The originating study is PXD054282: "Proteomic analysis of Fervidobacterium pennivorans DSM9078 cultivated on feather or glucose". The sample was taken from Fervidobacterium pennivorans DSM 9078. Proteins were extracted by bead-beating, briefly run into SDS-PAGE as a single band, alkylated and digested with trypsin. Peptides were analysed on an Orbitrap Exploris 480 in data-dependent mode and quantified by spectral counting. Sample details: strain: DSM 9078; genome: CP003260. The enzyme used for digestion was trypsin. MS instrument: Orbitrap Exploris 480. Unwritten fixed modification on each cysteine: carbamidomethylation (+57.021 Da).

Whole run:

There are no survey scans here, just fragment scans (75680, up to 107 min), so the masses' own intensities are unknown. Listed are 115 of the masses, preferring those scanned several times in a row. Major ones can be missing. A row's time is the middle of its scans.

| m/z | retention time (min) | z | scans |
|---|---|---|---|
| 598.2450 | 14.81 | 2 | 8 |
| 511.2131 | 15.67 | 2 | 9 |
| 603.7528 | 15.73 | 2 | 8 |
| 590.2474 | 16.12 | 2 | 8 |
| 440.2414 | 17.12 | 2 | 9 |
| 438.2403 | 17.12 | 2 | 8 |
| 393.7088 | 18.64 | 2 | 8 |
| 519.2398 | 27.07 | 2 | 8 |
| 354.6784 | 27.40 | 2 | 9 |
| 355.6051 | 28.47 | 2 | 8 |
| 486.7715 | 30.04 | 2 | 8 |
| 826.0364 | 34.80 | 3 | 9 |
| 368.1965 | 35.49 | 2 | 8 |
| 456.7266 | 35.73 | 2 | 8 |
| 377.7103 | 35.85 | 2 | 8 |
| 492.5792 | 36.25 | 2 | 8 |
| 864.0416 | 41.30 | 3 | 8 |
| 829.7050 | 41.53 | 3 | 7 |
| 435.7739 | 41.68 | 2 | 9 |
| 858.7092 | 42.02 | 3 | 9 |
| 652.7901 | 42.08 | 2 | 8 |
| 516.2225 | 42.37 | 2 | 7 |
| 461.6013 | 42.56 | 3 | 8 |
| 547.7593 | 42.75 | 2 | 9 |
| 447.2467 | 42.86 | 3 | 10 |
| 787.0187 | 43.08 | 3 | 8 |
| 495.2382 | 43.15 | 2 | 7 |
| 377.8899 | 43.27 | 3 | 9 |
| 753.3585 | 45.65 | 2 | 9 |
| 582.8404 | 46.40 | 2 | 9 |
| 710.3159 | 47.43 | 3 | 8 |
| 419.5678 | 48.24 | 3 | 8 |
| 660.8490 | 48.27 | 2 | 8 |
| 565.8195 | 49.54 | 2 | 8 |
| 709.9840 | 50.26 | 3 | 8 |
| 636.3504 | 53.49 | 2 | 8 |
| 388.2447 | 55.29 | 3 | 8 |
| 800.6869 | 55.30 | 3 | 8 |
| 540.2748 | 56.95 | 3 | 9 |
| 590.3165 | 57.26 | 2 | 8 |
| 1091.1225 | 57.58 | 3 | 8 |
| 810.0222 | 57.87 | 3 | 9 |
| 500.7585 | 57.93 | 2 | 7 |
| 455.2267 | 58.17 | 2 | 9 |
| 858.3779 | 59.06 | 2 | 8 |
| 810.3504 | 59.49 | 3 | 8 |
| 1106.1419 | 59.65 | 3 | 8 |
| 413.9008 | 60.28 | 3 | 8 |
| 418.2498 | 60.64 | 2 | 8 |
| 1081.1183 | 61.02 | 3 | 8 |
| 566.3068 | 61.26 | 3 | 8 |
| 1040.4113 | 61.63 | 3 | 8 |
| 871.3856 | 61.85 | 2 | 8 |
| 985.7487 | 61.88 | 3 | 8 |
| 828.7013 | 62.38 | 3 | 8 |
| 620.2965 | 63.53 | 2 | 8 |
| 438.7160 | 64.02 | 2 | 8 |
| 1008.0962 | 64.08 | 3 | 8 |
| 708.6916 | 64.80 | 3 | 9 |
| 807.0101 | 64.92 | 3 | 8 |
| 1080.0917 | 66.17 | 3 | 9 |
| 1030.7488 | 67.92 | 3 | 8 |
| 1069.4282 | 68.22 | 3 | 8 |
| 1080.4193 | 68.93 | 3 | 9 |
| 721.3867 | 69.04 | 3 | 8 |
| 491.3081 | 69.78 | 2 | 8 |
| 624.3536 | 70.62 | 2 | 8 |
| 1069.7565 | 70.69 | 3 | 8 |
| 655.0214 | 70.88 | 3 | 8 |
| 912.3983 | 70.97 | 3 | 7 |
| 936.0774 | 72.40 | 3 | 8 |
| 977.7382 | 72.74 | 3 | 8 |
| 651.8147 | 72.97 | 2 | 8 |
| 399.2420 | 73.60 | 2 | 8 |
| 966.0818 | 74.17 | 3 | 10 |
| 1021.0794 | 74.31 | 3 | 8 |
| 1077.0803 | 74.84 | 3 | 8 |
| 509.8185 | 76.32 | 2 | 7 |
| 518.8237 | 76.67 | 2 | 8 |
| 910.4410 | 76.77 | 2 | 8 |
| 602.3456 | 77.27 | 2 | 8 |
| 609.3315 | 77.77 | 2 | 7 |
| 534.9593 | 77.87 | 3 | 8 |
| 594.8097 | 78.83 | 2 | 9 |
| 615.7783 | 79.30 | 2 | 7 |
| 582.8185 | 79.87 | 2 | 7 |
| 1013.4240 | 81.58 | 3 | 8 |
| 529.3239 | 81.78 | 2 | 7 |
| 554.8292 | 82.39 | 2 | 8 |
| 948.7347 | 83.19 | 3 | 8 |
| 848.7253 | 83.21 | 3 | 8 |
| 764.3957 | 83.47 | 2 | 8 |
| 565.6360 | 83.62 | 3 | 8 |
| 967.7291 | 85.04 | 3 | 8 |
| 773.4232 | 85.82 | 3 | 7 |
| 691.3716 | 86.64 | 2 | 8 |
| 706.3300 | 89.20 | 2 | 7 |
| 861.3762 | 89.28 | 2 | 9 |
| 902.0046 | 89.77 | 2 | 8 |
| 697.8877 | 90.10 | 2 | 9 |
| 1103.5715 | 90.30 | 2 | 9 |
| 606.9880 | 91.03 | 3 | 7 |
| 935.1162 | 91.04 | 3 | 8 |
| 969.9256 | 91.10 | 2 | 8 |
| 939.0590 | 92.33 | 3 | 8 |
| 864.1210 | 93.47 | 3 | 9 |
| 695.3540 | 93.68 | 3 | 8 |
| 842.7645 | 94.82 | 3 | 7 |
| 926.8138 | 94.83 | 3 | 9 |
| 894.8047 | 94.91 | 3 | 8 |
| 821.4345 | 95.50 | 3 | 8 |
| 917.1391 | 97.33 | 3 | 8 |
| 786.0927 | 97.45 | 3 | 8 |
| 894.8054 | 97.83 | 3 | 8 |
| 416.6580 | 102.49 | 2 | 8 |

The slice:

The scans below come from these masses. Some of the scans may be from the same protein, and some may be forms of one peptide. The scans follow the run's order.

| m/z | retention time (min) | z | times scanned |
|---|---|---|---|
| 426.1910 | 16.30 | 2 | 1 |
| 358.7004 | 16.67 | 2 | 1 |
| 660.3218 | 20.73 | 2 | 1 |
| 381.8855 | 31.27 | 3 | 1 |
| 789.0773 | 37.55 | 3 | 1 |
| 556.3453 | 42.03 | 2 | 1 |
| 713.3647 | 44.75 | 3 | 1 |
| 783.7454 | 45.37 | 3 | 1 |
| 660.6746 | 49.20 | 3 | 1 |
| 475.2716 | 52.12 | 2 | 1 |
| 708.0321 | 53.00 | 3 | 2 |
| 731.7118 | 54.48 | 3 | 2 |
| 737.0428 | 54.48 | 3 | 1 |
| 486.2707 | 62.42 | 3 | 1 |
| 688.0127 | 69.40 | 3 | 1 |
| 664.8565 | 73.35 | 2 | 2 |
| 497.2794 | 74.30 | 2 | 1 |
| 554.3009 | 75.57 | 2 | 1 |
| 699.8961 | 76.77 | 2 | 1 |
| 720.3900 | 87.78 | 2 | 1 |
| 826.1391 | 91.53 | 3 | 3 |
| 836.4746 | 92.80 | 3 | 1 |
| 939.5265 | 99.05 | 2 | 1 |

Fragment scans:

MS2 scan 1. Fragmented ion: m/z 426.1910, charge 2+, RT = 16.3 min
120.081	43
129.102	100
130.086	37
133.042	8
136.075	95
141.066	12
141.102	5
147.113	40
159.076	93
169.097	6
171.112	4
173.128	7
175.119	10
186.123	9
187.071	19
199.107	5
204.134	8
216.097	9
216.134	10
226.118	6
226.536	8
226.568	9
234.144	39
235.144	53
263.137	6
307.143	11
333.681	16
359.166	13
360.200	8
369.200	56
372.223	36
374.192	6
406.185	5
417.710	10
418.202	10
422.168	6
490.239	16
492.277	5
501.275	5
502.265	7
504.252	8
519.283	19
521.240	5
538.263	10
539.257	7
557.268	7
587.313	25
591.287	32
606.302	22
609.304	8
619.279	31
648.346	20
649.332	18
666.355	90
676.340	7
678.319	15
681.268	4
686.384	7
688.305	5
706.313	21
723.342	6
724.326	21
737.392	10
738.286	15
Peaks accounted for: 147.113 is y1+, 307.143 is y2+, 422.168 is y3+, 521.240 is y4+, 681.268 is y5+, 738.286 is y6+, 171.112 is b2+, 129.102 is y1-H2O+, 130.086 is y1-NH3+, 133.042 is immonium C(cam)
ID: IGCVDCK, probable, 90%

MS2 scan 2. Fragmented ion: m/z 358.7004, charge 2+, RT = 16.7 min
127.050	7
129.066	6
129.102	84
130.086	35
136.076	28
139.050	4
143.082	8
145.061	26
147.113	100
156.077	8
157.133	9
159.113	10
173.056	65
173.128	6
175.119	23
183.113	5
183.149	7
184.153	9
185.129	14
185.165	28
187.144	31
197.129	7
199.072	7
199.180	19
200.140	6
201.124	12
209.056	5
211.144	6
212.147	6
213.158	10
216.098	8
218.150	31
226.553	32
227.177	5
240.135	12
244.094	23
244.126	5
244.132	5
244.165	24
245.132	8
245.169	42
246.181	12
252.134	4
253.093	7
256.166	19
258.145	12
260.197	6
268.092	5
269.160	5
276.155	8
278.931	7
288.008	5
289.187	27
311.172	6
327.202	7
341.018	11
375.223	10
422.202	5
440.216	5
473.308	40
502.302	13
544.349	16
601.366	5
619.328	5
Peaks accounted for: 147.113 is y1+, 218.150 is y2+, 289.187 is y3+, 473.308 is y5+, 544.349 is y6+, 601.366 is y7+, 173.056 is b2+, 244.094 is b3+, 129.102 is y1-H2O+, 130.086 is y1-NH3+, 200.140 is y2-H2O+, 201.124 is y2-NH3+, 145.061 is a2+, 216.098 is a3+, 256.166 is ALA internal, 327.202 is ALAA internal
ID: DGALAAAK, secure, 99%

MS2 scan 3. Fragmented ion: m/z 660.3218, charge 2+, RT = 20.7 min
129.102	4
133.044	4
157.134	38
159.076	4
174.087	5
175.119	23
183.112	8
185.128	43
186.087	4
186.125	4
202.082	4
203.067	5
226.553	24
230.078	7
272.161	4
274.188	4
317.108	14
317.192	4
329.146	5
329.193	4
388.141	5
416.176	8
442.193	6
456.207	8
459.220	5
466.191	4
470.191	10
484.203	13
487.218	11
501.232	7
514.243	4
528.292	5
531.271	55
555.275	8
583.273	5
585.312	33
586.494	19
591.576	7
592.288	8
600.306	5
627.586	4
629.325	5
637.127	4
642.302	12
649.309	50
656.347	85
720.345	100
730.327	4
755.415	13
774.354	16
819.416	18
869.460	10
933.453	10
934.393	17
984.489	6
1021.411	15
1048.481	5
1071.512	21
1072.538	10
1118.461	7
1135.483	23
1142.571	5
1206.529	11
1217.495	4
Peaks accounted for: 175.119 is y1+, 317.192 is y3+, 592.288 is y6+, 649.309 is y7+, 720.345 is y8+, 819.416 is y9+, 933.453 is y10+, 1048.481 is y11+, 185.128 is b2+, 272.161 is b3+, 501.232 is b5+, 600.306 is b6+, 528.292 is y6-CH4SO+, 585.312 is y7-CH4SO+, 656.347 is y8-CH4SO+, 755.415 is y9-CH4SO+, 869.460 is y10-CH4SO+, 984.489 is y11-CH4SO+, 1071.512 is y12-CH4SO+, 484.203 is b5-NH3+, 583.273 is b6-NH3+, 157.134 is a2+, 186.087 is AGG internal, 317.108 is SDN internal, 329.146 is DNV internal, 416.176 is SDNV internal
ID: IASDNVAGGAM(+15.99)AAR, secure, 99%

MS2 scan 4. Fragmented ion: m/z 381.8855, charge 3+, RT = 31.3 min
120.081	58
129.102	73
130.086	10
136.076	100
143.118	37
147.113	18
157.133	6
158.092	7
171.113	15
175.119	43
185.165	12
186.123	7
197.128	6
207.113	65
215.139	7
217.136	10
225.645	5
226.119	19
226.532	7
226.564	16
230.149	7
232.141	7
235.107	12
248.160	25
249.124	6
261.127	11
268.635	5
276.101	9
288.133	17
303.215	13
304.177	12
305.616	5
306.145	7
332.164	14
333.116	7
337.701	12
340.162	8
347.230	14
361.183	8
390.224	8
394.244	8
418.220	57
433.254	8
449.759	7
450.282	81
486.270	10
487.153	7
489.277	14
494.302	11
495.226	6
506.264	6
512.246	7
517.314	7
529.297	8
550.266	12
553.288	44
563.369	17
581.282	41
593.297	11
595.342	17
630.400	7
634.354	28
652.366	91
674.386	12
Peaks accounted for: 175.119 is y1+, 303.215 is y2+, 450.282 is y3+, 225.645 is y3++, 563.369 is y4+, 304.177 is b2+, 418.220 is b3+, 581.282 is b4+, 158.092 is y1-NH3+, 433.254 is y3-NH3+, 390.224 is a3+, 553.288 is a4+, 120.081 is immonium F, 136.076 is immonium Y
ID: RFNYIFKR, secure, 99%

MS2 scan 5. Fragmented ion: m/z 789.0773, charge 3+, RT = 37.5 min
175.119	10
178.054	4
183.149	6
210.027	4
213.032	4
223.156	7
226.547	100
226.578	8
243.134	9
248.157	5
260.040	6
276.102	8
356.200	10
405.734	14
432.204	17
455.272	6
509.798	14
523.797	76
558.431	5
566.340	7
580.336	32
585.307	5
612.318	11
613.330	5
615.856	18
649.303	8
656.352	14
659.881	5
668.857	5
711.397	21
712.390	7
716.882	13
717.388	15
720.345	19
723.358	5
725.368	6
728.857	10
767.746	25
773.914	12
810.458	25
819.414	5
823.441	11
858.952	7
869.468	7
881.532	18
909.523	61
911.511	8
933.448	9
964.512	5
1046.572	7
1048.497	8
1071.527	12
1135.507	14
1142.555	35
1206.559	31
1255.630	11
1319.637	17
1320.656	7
Against scan 3, this peptide measures about 1045.58 Da heavier. The peaks in common include scan 3's y1+, y7+, y8+, y9+, y10+ and y11+.
Peaks accounted for: 175.119 is y1+, 649.303 is y7+, 720.345 is y8+, 819.414 is y9+, 933.448 is y10+, 1048.497 is y11+, 1135.507 is y12+, 1206.559 is y13+, 1319.637 is y14+, 728.857 is y15++, 612.318 is b7+, 711.397 is b8+, 356.200 is b8++, 810.458 is b9+, 405.734 is b9++, 909.523 is b10+, 455.272 is b10++, 1046.572 is b11+, 523.797 is b11++, 580.336 is b12++, 615.856 is b13++, 716.882 is b15++, 773.914 is b16++, 823.441 is b17++, 858.952 is b18++, 585.307 is y7-CH4SO+, 656.352 is y8-CH4SO+, 1142.555 is y13-CH4SO+, 1255.630 is y14-CH4SO+, 881.532 is a10+, 767.746 is precursor-CH4SO+++, 276.102 is GAM(+15.99) internal, 717.388 is b15++ isotope
ID: RAAAGGQVVVHIASDNVAGGAM(+15.99)AAR, secure, 99%

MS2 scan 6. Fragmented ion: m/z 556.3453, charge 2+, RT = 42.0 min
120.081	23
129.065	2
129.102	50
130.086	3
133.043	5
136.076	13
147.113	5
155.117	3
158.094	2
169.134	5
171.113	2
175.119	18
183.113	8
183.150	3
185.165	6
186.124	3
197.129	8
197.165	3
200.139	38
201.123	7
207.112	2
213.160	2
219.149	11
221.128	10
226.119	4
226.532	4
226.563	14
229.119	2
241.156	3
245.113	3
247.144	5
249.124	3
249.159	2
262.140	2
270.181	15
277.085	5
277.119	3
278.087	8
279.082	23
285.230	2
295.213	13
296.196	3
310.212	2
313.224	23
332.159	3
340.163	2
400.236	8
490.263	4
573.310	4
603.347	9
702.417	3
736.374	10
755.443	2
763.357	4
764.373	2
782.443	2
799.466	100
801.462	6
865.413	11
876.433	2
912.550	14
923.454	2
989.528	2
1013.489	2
Peaks accounted for: 175.119 is y1+, 490.263 is y4+, 603.347 is y5+, 702.417 is y6+, 799.466 is y7+, 400.236 is y7++, 912.550 is y8+, 200.139 is b2+, 313.224 is b3+, 158.094 is y1-NH3+, 782.443 is y7-NH3+, 183.113 is b2-NH3+, 295.213 is b3-H2O+, 296.196 is b3-NH3+, 285.230 is a3+, 169.134 is PV-CO internal, 185.165 is VI-CO internal, 197.129 is PV internal, 201.123 is TV internal, 213.160 is VI internal, 310.212 is IPV internal
ID: AKIPVITVDR, secure, 99%

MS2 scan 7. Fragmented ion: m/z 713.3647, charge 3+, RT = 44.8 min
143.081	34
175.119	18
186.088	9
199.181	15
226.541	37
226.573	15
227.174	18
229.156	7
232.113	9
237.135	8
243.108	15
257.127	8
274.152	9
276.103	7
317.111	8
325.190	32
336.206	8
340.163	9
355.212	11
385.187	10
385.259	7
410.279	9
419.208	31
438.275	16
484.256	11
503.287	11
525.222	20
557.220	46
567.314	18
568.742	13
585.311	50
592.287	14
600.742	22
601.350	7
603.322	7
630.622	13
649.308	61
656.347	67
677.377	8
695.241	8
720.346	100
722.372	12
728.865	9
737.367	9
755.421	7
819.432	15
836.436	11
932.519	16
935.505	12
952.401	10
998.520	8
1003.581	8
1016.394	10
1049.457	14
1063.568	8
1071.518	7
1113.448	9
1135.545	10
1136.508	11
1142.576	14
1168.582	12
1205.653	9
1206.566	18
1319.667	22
Compared with scan 5, this peptide measures about 227.14 Da lighter. Recurring here: that scan's y1+, y7+, y8+, y13+ and y15++. Moved by the same mass, divided by the ion's charge: scan 5's b7+ to 385.187 (b5+ here), b8+ to 484.256 (b6+ here), b11+ to 819.432 (b9+ here), b15++ to 603.322 (b13++ here), y9+ to 592.287 (y6+ here).
Peaks accounted for: 175.119 is y1+, 592.287 is y6+, 649.308 is y7+, 720.346 is y8+, 1206.566 is y13+, 728.865 is y15++, 998.520 is y21++, 143.081 is b2+, 257.127 is b4+, 385.187 is b5+, 484.256 is b6+, 819.432 is b9+, 932.519 is b10+, 1003.581 is b11+, 603.322 is b13++, 1319.667 is b14+, 585.311 is y7-CH4SO+, 656.347 is y8-CH4SO+, 755.421 is y9-CH4SO+, 1071.518 is y12-CH4SO+, 186.088 is AGG internal, 243.108 is GGQ internal, 276.103 is GAM(+15.99) internal, 317.111 is SDN internal, 336.206 is VVH internal
ID: AAGGQVVVHIASDNVAGGAM(+15.99)AAR, secure, 99%

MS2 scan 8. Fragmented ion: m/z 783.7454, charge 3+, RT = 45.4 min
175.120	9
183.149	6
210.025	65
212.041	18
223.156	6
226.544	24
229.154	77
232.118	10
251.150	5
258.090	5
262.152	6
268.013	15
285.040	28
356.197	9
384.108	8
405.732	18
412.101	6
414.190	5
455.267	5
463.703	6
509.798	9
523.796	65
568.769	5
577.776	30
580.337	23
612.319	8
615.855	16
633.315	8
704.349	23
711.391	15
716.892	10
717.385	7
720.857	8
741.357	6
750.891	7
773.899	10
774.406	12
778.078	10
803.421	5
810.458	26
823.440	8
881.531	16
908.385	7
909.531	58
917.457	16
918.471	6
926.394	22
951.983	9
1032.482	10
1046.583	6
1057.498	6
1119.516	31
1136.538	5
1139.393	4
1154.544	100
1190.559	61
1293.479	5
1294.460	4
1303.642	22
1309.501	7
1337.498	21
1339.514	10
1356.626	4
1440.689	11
Compared with scan 5, the neutral mass is about 16.00 Da lighter. The peaks in common include that scan's b11+, b11++, b12++, b13++, b15++, b16++, b17++ and y1+. Moved by the same mass: scan 5's y7+ to 633.315, y8+ to 704.349, y9+ to 803.421, y10+ to 917.457, y11+ to 1032.482.
Peaks accounted for: 175.120 is y1+, 633.315 is y7+, 704.349 is y8+, 803.421 is y9+, 917.457 is y10+, 1032.482 is y11+, 1119.516 is y12+, 1190.559 is y13+, 1303.642 is y14+, 1440.689 is y15+, 720.857 is y15++, 612.319 is b7+, 711.391 is b8+, 356.197 is b8++, 810.458 is b9+, 405.732 is b9++, 909.531 is b10+, 455.267 is b10++, 1046.583 is b11+, 523.796 is b11++, 580.337 is b12++, 615.855 is b13++, 716.892 is b15++, 773.899 is b16++, 823.440 is b17++, 881.531 is a10+, 778.078 is precursor-NH3+++, 223.156 is HI-CO internal, 251.150 is HI internal, 774.406 is b16++ isotope
ID: RAAAGGQVVVHIASDNVAGGAMAAR, secure, 99%

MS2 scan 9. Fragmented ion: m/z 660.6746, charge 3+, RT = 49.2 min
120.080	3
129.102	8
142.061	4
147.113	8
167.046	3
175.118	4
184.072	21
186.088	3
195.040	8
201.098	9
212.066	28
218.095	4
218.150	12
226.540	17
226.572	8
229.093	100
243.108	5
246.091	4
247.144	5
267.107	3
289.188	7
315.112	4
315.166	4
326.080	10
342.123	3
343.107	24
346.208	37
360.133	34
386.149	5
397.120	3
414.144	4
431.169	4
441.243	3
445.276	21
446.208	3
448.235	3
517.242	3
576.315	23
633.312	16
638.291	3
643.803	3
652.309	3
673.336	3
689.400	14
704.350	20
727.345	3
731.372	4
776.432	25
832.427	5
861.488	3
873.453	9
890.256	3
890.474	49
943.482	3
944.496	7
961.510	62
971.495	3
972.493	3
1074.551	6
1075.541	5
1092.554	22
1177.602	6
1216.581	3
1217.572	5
Relative to scan 8, this peptide measures about 369.21 Da lighter. Shared peaks include scan 8's y1+, y7+ and y8+. Shifted by that mass: scan 8's b7+ to 243.108 (b3+ here), b9+ to 441.243 (b5+ here).
Peaks accounted for: 175.118 is y1+, 448.235 is y4+, 633.312 is y7+, 704.350 is y8+, 243.108 is b3+, 441.243 is b5+, 861.488 is b9+, 1177.602 is b12+, 731.372 is b16++, 832.427 is b18++, 643.803 is y14-NH3++
ID: GGQVVVHIASDNVAGGAMAAR, probable, 85%; or something unlisted, outside chance, 15%

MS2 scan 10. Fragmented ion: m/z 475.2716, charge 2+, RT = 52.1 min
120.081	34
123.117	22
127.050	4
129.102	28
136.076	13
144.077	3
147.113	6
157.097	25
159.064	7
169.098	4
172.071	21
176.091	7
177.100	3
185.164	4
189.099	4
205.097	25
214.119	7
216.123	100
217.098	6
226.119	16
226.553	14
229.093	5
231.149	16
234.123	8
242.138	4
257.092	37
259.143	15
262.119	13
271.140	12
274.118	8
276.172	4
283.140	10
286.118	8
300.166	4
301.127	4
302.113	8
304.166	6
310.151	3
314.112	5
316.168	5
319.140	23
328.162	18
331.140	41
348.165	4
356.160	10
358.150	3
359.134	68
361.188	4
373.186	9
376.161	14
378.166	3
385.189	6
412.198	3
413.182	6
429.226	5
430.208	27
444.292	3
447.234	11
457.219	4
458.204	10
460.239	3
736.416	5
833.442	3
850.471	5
Peaks accounted for: 147.113 is y1+, 736.416 is y6+, 850.471 is y7+, 214.119 is b2+, 129.102 is y1-H2O+, 833.442 is y7-NH3+, 120.081 is immonium F
ID: VNTFELVK, probable, 90%

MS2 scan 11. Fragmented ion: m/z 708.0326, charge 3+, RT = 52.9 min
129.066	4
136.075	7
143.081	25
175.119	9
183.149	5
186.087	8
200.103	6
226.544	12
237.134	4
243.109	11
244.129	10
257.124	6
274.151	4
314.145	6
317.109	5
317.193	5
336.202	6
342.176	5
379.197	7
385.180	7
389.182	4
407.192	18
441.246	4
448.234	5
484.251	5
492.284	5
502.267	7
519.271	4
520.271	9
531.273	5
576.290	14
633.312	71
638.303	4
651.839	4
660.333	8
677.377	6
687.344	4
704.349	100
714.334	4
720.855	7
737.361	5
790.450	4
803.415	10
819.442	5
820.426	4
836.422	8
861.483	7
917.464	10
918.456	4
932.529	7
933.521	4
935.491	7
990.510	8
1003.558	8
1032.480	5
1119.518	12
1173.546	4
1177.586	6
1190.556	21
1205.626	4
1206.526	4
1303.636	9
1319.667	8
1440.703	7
Against scan 7, the neutral mass is about 16.00 Da lighter. The peaks in common include scan 7's b2+, b4+, b5+, b6+, b9+, b10+, b14+ and y1+. Shifted by that mass, divided by the ion's charge: scan 7's y6+ to 576.290, y7+ to 633.312, y8+ to 704.349, y13+ to 1190.556, y15++ to 720.855.
Peaks accounted for: 175.119 is y1+, 317.193 is y3+, 448.234 is y4+, 519.271 is y5+, 576.290 is y6+, 633.312 is y7+, 704.349 is y8+, 803.415 is y9+, 917.464 is y10+, 1032.480 is y11+, 1119.518 is y12+, 1190.556 is y13+, 1303.636 is y14+, 1440.703 is y15+, 720.855 is y15++, 990.510 is y21++, 143.081 is b2+, 200.103 is b3+, 257.124 is b4+, 385.180 is b5+, 484.251 is b6+, 819.442 is b9+, 932.529 is b10+, 1003.558 is b11+, 1205.626 is b13+, 1319.667 is b14+, 660.333 is b14++, 129.066 is AG internal, 186.087 is GQ internal, 237.134 is VH internal, 243.109 is GGQ internal, 314.145 is AGGQ internal, 317.109 is SDN internal, 336.202 is VVH internal, 342.176 is GGQV internal
ID: AAGGQVVVHIASDNVAGGAMAAR, secure, 99%

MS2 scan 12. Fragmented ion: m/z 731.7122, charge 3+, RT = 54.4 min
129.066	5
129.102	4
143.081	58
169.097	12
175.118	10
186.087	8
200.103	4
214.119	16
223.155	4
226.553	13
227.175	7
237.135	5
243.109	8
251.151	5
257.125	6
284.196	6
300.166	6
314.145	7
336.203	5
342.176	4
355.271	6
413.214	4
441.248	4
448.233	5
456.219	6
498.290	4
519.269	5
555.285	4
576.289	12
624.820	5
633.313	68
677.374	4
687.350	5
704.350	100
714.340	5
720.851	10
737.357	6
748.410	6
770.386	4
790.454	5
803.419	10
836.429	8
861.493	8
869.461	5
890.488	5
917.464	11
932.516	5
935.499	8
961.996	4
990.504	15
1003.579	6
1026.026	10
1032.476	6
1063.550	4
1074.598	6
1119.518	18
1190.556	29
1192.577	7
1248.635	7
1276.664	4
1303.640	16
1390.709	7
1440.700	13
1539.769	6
Relative to scan 11, the neutral mass is about 71.04 Da heavier. The peaks in common include that scan's y9+, y10+, y12+, y13+, y14+, y15+, y15++ and y21++. Shifted by that mass: that scan's b5+ to 456.219 (b6+ here), b6+ to 555.285 (b7+ here), b9+ to 890.488 (b10+ here), b11+ to 1074.598 (b12+ here), b13+ to 1276.664 (b14+ here).
Peaks accounted for: 175.118 is y1+, 448.233 is y4+, 519.269 is y5+, 576.289 is y6+, 633.313 is y7+, 704.350 is y8+, 803.419 is y9+, 917.464 is y10+, 1119.518 is y12+, 1190.556 is y13+, 1303.640 is y14+, 1440.700 is y15+, 720.851 is y15++, 1539.769 is y16+, 770.386 is y16++, 869.461 is y18++, 961.996 is y20++, 990.504 is y21++, 1026.026 is y22++, 143.081 is b2+, 214.119 is b3+, 456.219 is b6+, 555.285 is b7+, 890.488 is b10+, 1074.598 is b12+, 1276.664 is b14+, 1390.709 is b15+, 300.166 is y3-NH3+, 687.350 is b15-NH3++, 129.066 is AG internal, 186.087 is GQ internal, 200.103 is AAG internal, 223.155 is HI-CO internal, 237.135 is VH internal, 243.109 is GGQ internal, 251.151 is HI internal, 257.125 is AAGG internal, 314.145 is AGGQ internal, 336.203 is VVH internal, 342.176 is GGQV internal
ID: AAAGGQVVVHIASDNVAGGAMAAR, secure, 99%

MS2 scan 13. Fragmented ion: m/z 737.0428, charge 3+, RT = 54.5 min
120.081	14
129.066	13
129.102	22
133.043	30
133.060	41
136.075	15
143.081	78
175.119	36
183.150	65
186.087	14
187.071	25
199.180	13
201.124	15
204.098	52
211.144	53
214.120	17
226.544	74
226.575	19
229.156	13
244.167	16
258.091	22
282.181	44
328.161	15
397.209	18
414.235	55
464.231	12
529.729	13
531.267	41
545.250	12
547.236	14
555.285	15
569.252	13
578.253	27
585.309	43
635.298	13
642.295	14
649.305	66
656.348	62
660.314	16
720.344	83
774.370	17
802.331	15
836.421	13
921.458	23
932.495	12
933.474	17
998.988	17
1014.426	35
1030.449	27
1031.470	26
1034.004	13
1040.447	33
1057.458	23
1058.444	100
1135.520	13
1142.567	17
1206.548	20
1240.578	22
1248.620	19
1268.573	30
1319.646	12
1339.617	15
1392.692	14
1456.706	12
Against scan 12, this peptide measures about 15.99 Da heavier. The peaks in common include that scan's b2+, b3+, b7+ and y1+. Moved by the same mass: that scan's y4+ to 464.231, y7+ to 649.305, y8+ to 720.344, y10+ to 933.474, y12+ to 1135.520.
Peaks accounted for: 175.119 is y1+, 464.231 is y4+, 649.305 is y7+, 720.344 is y8+, 933.474 is y10+, 1135.520 is y12+, 1206.548 is y13+, 1319.646 is y14+, 660.314 is y14++, 1456.706 is y15+, 1034.004 is y22++, 143.081 is b2+, 214.120 is b3+, 328.161 is b5+, 555.285 is b7+, 585.309 is y7-CH4SO+, 656.348 is y8-CH4SO+, 1031.470 is y11-NH3+, 1392.692 is y15-CH4SO+, 932.495 is y19-H2O++, 186.087 is AGG internal
ID: AAAGGQVVVHIASDNVAGGAM(+15.99)AAR, secure, 99%

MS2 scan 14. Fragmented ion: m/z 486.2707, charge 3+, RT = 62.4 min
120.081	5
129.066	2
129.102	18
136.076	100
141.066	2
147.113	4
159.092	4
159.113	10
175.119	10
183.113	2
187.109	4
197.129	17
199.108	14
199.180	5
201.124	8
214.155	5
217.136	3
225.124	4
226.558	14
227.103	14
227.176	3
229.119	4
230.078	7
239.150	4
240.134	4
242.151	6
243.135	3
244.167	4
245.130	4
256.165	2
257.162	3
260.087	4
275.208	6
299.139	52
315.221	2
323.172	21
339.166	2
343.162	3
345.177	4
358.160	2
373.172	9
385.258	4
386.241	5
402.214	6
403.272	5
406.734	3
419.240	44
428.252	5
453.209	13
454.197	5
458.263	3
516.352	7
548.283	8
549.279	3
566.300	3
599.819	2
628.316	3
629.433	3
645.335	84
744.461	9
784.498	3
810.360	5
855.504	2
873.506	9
Peaks accounted for: 147.113 is y1+, 275.208 is y2+, 516.352 is y4+, 629.433 is y5+, 315.221 is y5++, 744.461 is y6+, 873.506 is y7+, 242.151 is b2+, 129.102 is y1-H2O+, 385.258 is y3-H2O+, 386.241 is y3-NH3+, 428.252 is y7-H2O++, 599.819 is y10-NH3++, 225.124 is b2-NH3+, 339.166 is b3-NH3+, 453.209 is b4-H2O+, 454.197 is b4-NH3+, 566.300 is b5-H2O+, 810.360 is b7-H2O+, 214.155 is a2+
ID: QLNDIEDLIQKK, secure, 99%

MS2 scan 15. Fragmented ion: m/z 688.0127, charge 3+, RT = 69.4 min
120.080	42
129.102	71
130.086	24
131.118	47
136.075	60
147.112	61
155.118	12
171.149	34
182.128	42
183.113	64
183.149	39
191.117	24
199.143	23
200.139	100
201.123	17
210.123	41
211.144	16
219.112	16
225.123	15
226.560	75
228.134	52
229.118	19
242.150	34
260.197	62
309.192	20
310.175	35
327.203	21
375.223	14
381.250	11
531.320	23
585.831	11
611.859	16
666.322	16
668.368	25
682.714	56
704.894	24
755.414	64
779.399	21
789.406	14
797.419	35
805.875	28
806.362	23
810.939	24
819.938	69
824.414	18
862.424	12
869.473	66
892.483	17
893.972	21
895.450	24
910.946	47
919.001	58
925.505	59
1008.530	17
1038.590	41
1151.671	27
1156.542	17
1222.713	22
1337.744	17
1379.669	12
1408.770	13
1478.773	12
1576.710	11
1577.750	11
Peaks accounted for: 147.112 is y1+, 375.223 is y3+, 805.875 is y13++, 862.424 is y14++, 910.946 is y15++, 242.150 is b2+, 129.102 is y1-H2O+, 130.086 is y1-NH3+, 225.123 is b2-NH3+, 136.075 is immonium Y
ID: LQPIWDRYNAISDDEVK, probable, 90%
Likely also present: QVVVETADALIKEHGVDLK (3+), giving 228.134 is b2+, 260.197 is y2+, 327.203 is b3+, 668.368 is y6+, 797.419 is y7+, 925.505 is y8+, 1038.590 is y9+, 1151.671 is y10+, 1222.713 is y11+, 1337.744 is y12+, 1408.770 is y13+

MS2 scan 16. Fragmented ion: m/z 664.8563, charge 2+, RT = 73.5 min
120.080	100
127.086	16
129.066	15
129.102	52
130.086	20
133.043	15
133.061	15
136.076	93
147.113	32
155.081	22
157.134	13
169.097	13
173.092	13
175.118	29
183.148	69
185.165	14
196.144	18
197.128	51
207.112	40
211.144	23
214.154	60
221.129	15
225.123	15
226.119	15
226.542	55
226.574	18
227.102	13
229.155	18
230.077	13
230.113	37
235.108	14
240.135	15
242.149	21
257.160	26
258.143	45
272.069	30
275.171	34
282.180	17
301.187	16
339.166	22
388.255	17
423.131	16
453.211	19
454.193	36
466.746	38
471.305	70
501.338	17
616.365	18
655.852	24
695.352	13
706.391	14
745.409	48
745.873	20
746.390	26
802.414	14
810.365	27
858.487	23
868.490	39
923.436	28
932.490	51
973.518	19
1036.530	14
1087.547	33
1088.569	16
Compared with scan 14, the neutral mass is about 128.09 Da lighter. Shared peaks include that scan's b2+ and y1+. Moved by the same mass: scan 14's y4+ to 388.255 (y3+ here), y5+ to 501.338 (y4+ here), y6+ to 616.365 (y5+ here), y7+ to 745.409 (y6+ here).
Peaks accounted for: 147.113 is y1+, 275.171 is y2+, 388.255 is y3+, 501.338 is y4+, 616.365 is y5+, 745.409 is y6+, 858.487 is y7+, 973.518 is y8+, 242.149 is b2+, 129.102 is y1-H2O+, 130.086 is y1-NH3+, 257.160 is y2-H2O+, 258.143 is y2-NH3+, 225.123 is b2-NH3+, 339.166 is b3-NH3+, 453.211 is b4-H2O+, 454.193 is b4-NH3+, 810.365 is b7-H2O+, 923.436 is b8-H2O+, 1036.530 is b9-H2O+, 214.154 is a2+, 655.852 is precursor-H2O++
ID: QLNDIEDLIQK, secure, 99%

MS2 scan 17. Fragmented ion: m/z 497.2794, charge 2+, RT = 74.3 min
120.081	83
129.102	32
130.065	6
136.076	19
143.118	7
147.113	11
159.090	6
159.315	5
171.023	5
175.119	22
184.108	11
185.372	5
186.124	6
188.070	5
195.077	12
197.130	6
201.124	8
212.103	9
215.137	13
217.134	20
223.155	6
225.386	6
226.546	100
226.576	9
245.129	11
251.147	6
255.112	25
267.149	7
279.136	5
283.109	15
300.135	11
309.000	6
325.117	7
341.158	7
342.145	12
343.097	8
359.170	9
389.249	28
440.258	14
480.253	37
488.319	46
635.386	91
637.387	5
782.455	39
Peaks accounted for: 175.119 is y1+, 389.249 is y3+, 488.319 is y4+, 635.386 is y5+, 782.455 is y6+, 440.258 is y7++, 212.103 is b2+, 359.170 is b3+, 195.077 is b2-NH3+, 341.158 is b3-H2O+, 342.145 is b3-NH3+, 184.108 is a2+, 197.130 is TL-H2O internal, 201.124 is VT internal, 215.137 is TL internal, 217.134 is PF-CO internal, 245.129 is PF internal, 120.081 is immonium F
ID: NPFFVTLR, secure, 99%

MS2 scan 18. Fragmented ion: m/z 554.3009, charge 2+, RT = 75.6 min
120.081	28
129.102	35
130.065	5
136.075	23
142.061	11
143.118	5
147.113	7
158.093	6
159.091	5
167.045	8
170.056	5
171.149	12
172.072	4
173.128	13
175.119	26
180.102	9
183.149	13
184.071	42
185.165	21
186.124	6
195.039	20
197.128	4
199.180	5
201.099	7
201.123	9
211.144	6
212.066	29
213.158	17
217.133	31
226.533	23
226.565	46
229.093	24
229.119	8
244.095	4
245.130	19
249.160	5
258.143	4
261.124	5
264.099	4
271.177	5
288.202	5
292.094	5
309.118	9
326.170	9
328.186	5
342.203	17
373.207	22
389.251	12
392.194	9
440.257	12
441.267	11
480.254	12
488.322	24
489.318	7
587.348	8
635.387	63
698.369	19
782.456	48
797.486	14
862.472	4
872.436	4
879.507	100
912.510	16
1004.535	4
Relative to scan 17, the neutral mass is about 114.04 Da heavier. Recurring here: that scan's y1+, y3+, y4+, y5+, y6+ and y7++.
Peaks accounted for: 175.119 is y1+, 288.202 is y2+, 389.251 is y3+, 488.322 is y4+, 635.387 is y5+, 782.456 is y6+, 879.507 is y7+, 440.257 is y7++, 229.093 is b2+, 158.093 is y1-NH3+, 271.177 is y2-NH3+, 862.472 is y7-NH3+, 212.066 is b2-NH3+, 309.118 is b3-NH3+, 201.099 is a2+, 173.128 is VT-CO internal, 201.123 is VT internal, 217.133 is PF-CO internal, 245.130 is PF internal, 392.194 is PFF internal, 120.081 is immonium F
ID: NNPFFVTLR, secure, 99%

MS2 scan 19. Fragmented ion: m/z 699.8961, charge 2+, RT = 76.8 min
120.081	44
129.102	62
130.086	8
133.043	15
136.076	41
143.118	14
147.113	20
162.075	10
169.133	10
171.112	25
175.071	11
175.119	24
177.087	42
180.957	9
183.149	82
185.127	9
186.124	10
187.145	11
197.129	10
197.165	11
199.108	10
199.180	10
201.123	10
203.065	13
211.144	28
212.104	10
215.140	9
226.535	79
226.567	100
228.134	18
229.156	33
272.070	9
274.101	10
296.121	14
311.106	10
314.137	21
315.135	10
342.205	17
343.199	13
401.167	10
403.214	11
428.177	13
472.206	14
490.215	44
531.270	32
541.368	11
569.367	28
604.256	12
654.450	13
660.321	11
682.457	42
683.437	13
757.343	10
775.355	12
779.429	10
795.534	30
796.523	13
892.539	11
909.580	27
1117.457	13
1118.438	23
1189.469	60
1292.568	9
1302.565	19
Peaks accounted for: 177.087 is y2+, 490.215 is y5+, 604.256 is y6+, 343.199 is b3+, 569.367 is b5+, 682.457 is b6+, 795.534 is b7+, 909.580 is b8+, 274.101 is y3-H2O+, 472.206 is y5-H2O+, 211.144 is b2-NH3+, 892.539 is b8-NH3+, 541.368 is a5+, 314.137 is PTD internal, 342.205 is DLI internal, 401.167 is PTDS internal, 428.177 is NPTD internal
ID: KVDLIIINPTDSA, secure, 99%

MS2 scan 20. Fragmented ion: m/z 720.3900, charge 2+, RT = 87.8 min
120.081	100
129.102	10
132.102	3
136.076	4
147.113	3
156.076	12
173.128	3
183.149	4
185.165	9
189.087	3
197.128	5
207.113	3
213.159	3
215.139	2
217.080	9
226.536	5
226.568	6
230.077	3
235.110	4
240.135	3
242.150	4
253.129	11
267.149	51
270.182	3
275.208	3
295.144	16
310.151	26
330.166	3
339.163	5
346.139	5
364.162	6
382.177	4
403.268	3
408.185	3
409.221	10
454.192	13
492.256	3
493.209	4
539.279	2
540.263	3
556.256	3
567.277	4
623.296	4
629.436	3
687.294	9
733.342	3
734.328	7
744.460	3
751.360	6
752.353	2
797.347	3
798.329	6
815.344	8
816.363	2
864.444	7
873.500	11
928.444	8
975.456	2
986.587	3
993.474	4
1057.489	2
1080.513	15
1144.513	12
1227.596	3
Relative to scan 14, this peptide measures about 17.02 Da lighter. Shared peaks include that scan's y1+, y2+, y5+, y6+ and y7+.
Peaks accounted for: 147.113 is y1+, 275.208 is y2+, 403.268 is y3+, 629.436 is y5+, 744.460 is y6+, 873.500 is y7+, 986.587 is y8+, 339.163 is b3+, 454.192 is b4+, 567.277 is b5+, 129.102 is y1-H2O+, 207.113 is b2-H2O+, 197.128 is a2+, 539.279 is a5+
ID: (-17.03)-QLNDIEDLIQKK, probable, 90%

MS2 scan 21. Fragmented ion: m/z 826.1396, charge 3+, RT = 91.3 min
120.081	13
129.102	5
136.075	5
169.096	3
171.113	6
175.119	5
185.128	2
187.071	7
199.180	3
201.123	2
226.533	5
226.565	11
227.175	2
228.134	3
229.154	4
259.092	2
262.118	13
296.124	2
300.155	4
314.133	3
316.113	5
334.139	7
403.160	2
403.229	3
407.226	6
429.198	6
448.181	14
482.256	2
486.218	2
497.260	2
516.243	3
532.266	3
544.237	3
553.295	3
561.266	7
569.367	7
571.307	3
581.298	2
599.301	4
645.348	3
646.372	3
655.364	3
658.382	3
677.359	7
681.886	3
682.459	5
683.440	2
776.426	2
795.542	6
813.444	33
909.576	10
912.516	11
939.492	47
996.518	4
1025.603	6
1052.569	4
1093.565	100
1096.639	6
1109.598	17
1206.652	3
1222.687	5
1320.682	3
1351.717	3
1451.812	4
Against scan 19, this peptide measures about 1077.62 Da heavier. The peaks in common include scan 19's b5+, b6+, b7+ and b8+.
Peaks accounted for: 403.229 is y4+, 532.266 is y5+, 645.348 is y6+, 813.444 is y8+, 407.226 is y8++, 912.516 is y9+, 1025.603 is y10+, 1096.639 is y11+, 569.367 is b5+, 682.459 is b6+, 795.542 is b7+, 909.576 is b8+, 1222.687 is b11+, 655.364 is b12++, 1451.812 is b14+, 129.102 is y1-H2O+, 1351.717 is y14-H2O+, 646.372 is b12-H2O++, 681.886 is b13-H2O++, 296.124 is PTD-H2O internal, 314.133 is PTD internal, 553.295 is PAIEAA internal
ID: KVDLIIINPTDSAAIVPAIEAANK, secure, 99%
Likely also present: IGEELGIPVYLYER (2+), giving 171.113 is b2+, 175.119 is y1+, 300.155 is b3+, 429.198 is b4+, 599.301 is b6+, 939.492 is y7+, 1052.569 is y8+, 1109.598 is y9+

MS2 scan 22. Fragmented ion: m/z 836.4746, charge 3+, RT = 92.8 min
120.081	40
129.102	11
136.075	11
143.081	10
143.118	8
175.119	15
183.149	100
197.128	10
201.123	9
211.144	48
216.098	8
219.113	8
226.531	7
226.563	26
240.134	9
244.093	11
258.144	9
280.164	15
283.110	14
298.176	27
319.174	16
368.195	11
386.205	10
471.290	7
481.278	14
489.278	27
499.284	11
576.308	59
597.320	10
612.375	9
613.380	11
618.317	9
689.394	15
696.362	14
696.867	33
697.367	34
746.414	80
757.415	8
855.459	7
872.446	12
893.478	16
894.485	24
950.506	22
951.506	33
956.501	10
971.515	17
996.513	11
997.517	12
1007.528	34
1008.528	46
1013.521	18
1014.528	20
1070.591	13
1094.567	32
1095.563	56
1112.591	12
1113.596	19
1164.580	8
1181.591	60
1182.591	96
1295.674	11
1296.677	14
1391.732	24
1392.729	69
Peaks accounted for: 757.415 is y7+, 872.446 is y8+, 971.515 is y9+, 1070.591 is y10+, 244.093 is b3+, 997.517 is b11+, 129.102 is y1-H2O+, 201.123 is y2-NH3+, 298.176 is y3-NH3+, 597.320 is b13-H2O++, 216.098 is a3+
ID: DGALAAAKELGITLLVVDAQDKPAK, probable, 90%

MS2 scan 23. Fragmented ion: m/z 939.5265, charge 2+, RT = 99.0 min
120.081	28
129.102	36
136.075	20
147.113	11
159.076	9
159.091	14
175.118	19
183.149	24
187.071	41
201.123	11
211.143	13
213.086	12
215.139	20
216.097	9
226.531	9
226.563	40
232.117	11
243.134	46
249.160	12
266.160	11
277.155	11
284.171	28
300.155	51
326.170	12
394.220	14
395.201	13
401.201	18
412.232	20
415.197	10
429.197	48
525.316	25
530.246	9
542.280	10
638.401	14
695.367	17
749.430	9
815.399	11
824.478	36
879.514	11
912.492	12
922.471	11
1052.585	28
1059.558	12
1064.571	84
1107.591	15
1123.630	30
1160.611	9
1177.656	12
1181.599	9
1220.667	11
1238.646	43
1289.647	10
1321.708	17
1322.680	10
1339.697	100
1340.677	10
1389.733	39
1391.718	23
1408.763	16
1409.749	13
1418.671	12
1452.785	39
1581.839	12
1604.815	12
Peaks accounted for: 175.118 is y1+, 879.514 is y7+, 1107.591 is y9+, 1220.667 is y10+, 1321.708 is y11+, 1408.763 is y12+, 1391.718 is y12-NH3+, 129.102 is a2+, 120.081 is immonium F
ID: VGLSLSTLNNPFFVTLR, probable, 90%

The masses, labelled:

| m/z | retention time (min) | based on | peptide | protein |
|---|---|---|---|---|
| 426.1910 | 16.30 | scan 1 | IGCVDCK | Tryptophan--tRNA ligase (H9UDJ8) |
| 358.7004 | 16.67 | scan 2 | DGALAAAK | Monosaccharide ABC transporter substrate-binding protein, CUT2 family (H9U9W4) |
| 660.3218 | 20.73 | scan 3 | IASDNVAGGAM(+15.99)AAR | Monosaccharide ABC transporter substrate-binding protein, CUT2 family (H9U9W4) |
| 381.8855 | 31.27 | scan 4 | RFNYIFKR | Tryptophan--tRNA ligase (H9UDJ8) |
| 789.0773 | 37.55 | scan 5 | RAAAGGQVVVHIASDNVAGGAM(+15.99)AAR | Monosaccharide ABC transporter substrate-binding protein, CUT2 family (H9U9W4) |
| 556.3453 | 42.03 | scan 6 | AKIPVITVDR | Monosaccharide ABC transporter substrate-binding protein, CUT2 family (H9U9W4) |
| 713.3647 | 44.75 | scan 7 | AAGGQVVVHIASDNVAGGAM(+15.99)AAR | Monosaccharide ABC transporter substrate-binding protein, CUT2 family (H9U9W4) |
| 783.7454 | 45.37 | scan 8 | RAAAGGQVVVHIASDNVAGGAMAAR | Monosaccharide ABC transporter substrate-binding protein, CUT2 family (H9U9W4) |
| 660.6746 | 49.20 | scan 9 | GGQVVVHIASDNVAGGAMAAR | Monosaccharide ABC transporter substrate-binding protein, CUT2 family (H9U9W4) |
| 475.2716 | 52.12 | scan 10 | VNTFELVK | Tryptophan--tRNA ligase (H9UDJ8) |
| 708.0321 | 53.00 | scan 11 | AAGGQVVVHIASDNVAGGAMAAR | Monosaccharide ABC transporter substrate-binding protein, CUT2 family (H9U9W4) |
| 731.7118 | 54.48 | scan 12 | AAAGGQVVVHIASDNVAGGAMAAR | Monosaccharide ABC transporter substrate-binding protein, CUT2 family (H9U9W4) |
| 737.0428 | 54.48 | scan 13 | AAAGGQVVVHIASDNVAGGAM(+15.99)AAR | Monosaccharide ABC transporter substrate-binding protein, CUT2 family (H9U9W4) |
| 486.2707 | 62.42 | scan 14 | QLNDIEDLIQKK | Monosaccharide ABC transporter substrate-binding protein, CUT2 family (H9U9W4) |
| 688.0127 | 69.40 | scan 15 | LQPIWDRYNAISDDEVK | Tryptophan--tRNA ligase (H9UDJ8) |
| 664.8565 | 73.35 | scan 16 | QLNDIEDLIQK | Monosaccharide ABC transporter substrate-binding protein, CUT2 family (H9U9W4) |
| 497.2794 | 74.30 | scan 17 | NPFFVTLR | Monosaccharide ABC transporter substrate-binding protein, CUT2 family (H9U9W4) |
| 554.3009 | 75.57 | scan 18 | NNPFFVTLR | Monosaccharide ABC transporter substrate-binding protein, CUT2 family (H9U9W4) |
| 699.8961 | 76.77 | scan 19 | KVDLIIINPTDSA | Monosaccharide ABC transporter substrate-binding protein, CUT2 family (H9U9W4) |
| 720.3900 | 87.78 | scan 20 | (-17.03)-QLNDIEDLIQKK | Monosaccharide ABC transporter substrate-binding protein, CUT2 family (H9U9W4) |
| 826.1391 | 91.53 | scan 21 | KVDLIIINPTDSAAIVPAIEAANK | Monosaccharide ABC transporter substrate-binding protein, CUT2 family (H9U9W4) |
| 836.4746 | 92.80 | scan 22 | DGALAAAKELGITLLVVDAQDKPAK | Monosaccharide ABC transporter substrate-binding protein, CUT2 family (H9U9W4) |
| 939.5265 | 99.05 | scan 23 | VGLSLSTLNNPFFVTLR | Monosaccharide ABC transporter substrate-binding protein, CUT2 family (H9U9W4) |

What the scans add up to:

- Scans 1, 4, 10 and 15: 4 peptides of Tryptophan--tRNA ligase (Ferpe_1523, H9UDJ8). These scans cover residues 57-64, 162-169, 265-271 and 282-298 of its 327 residues.
- Scans 2, 3, 5, 6, 7, 8, 9, 11, 12, 13, 14, 16, 17, 18, 19, 20, 21, 22 and 23: 15 peptides of Monosaccharide ABC transporter substrate-binding protein, CUT2 family (Ferpe_0154, H9U9W4). These scans cover residues 22-132 of its 290 residues.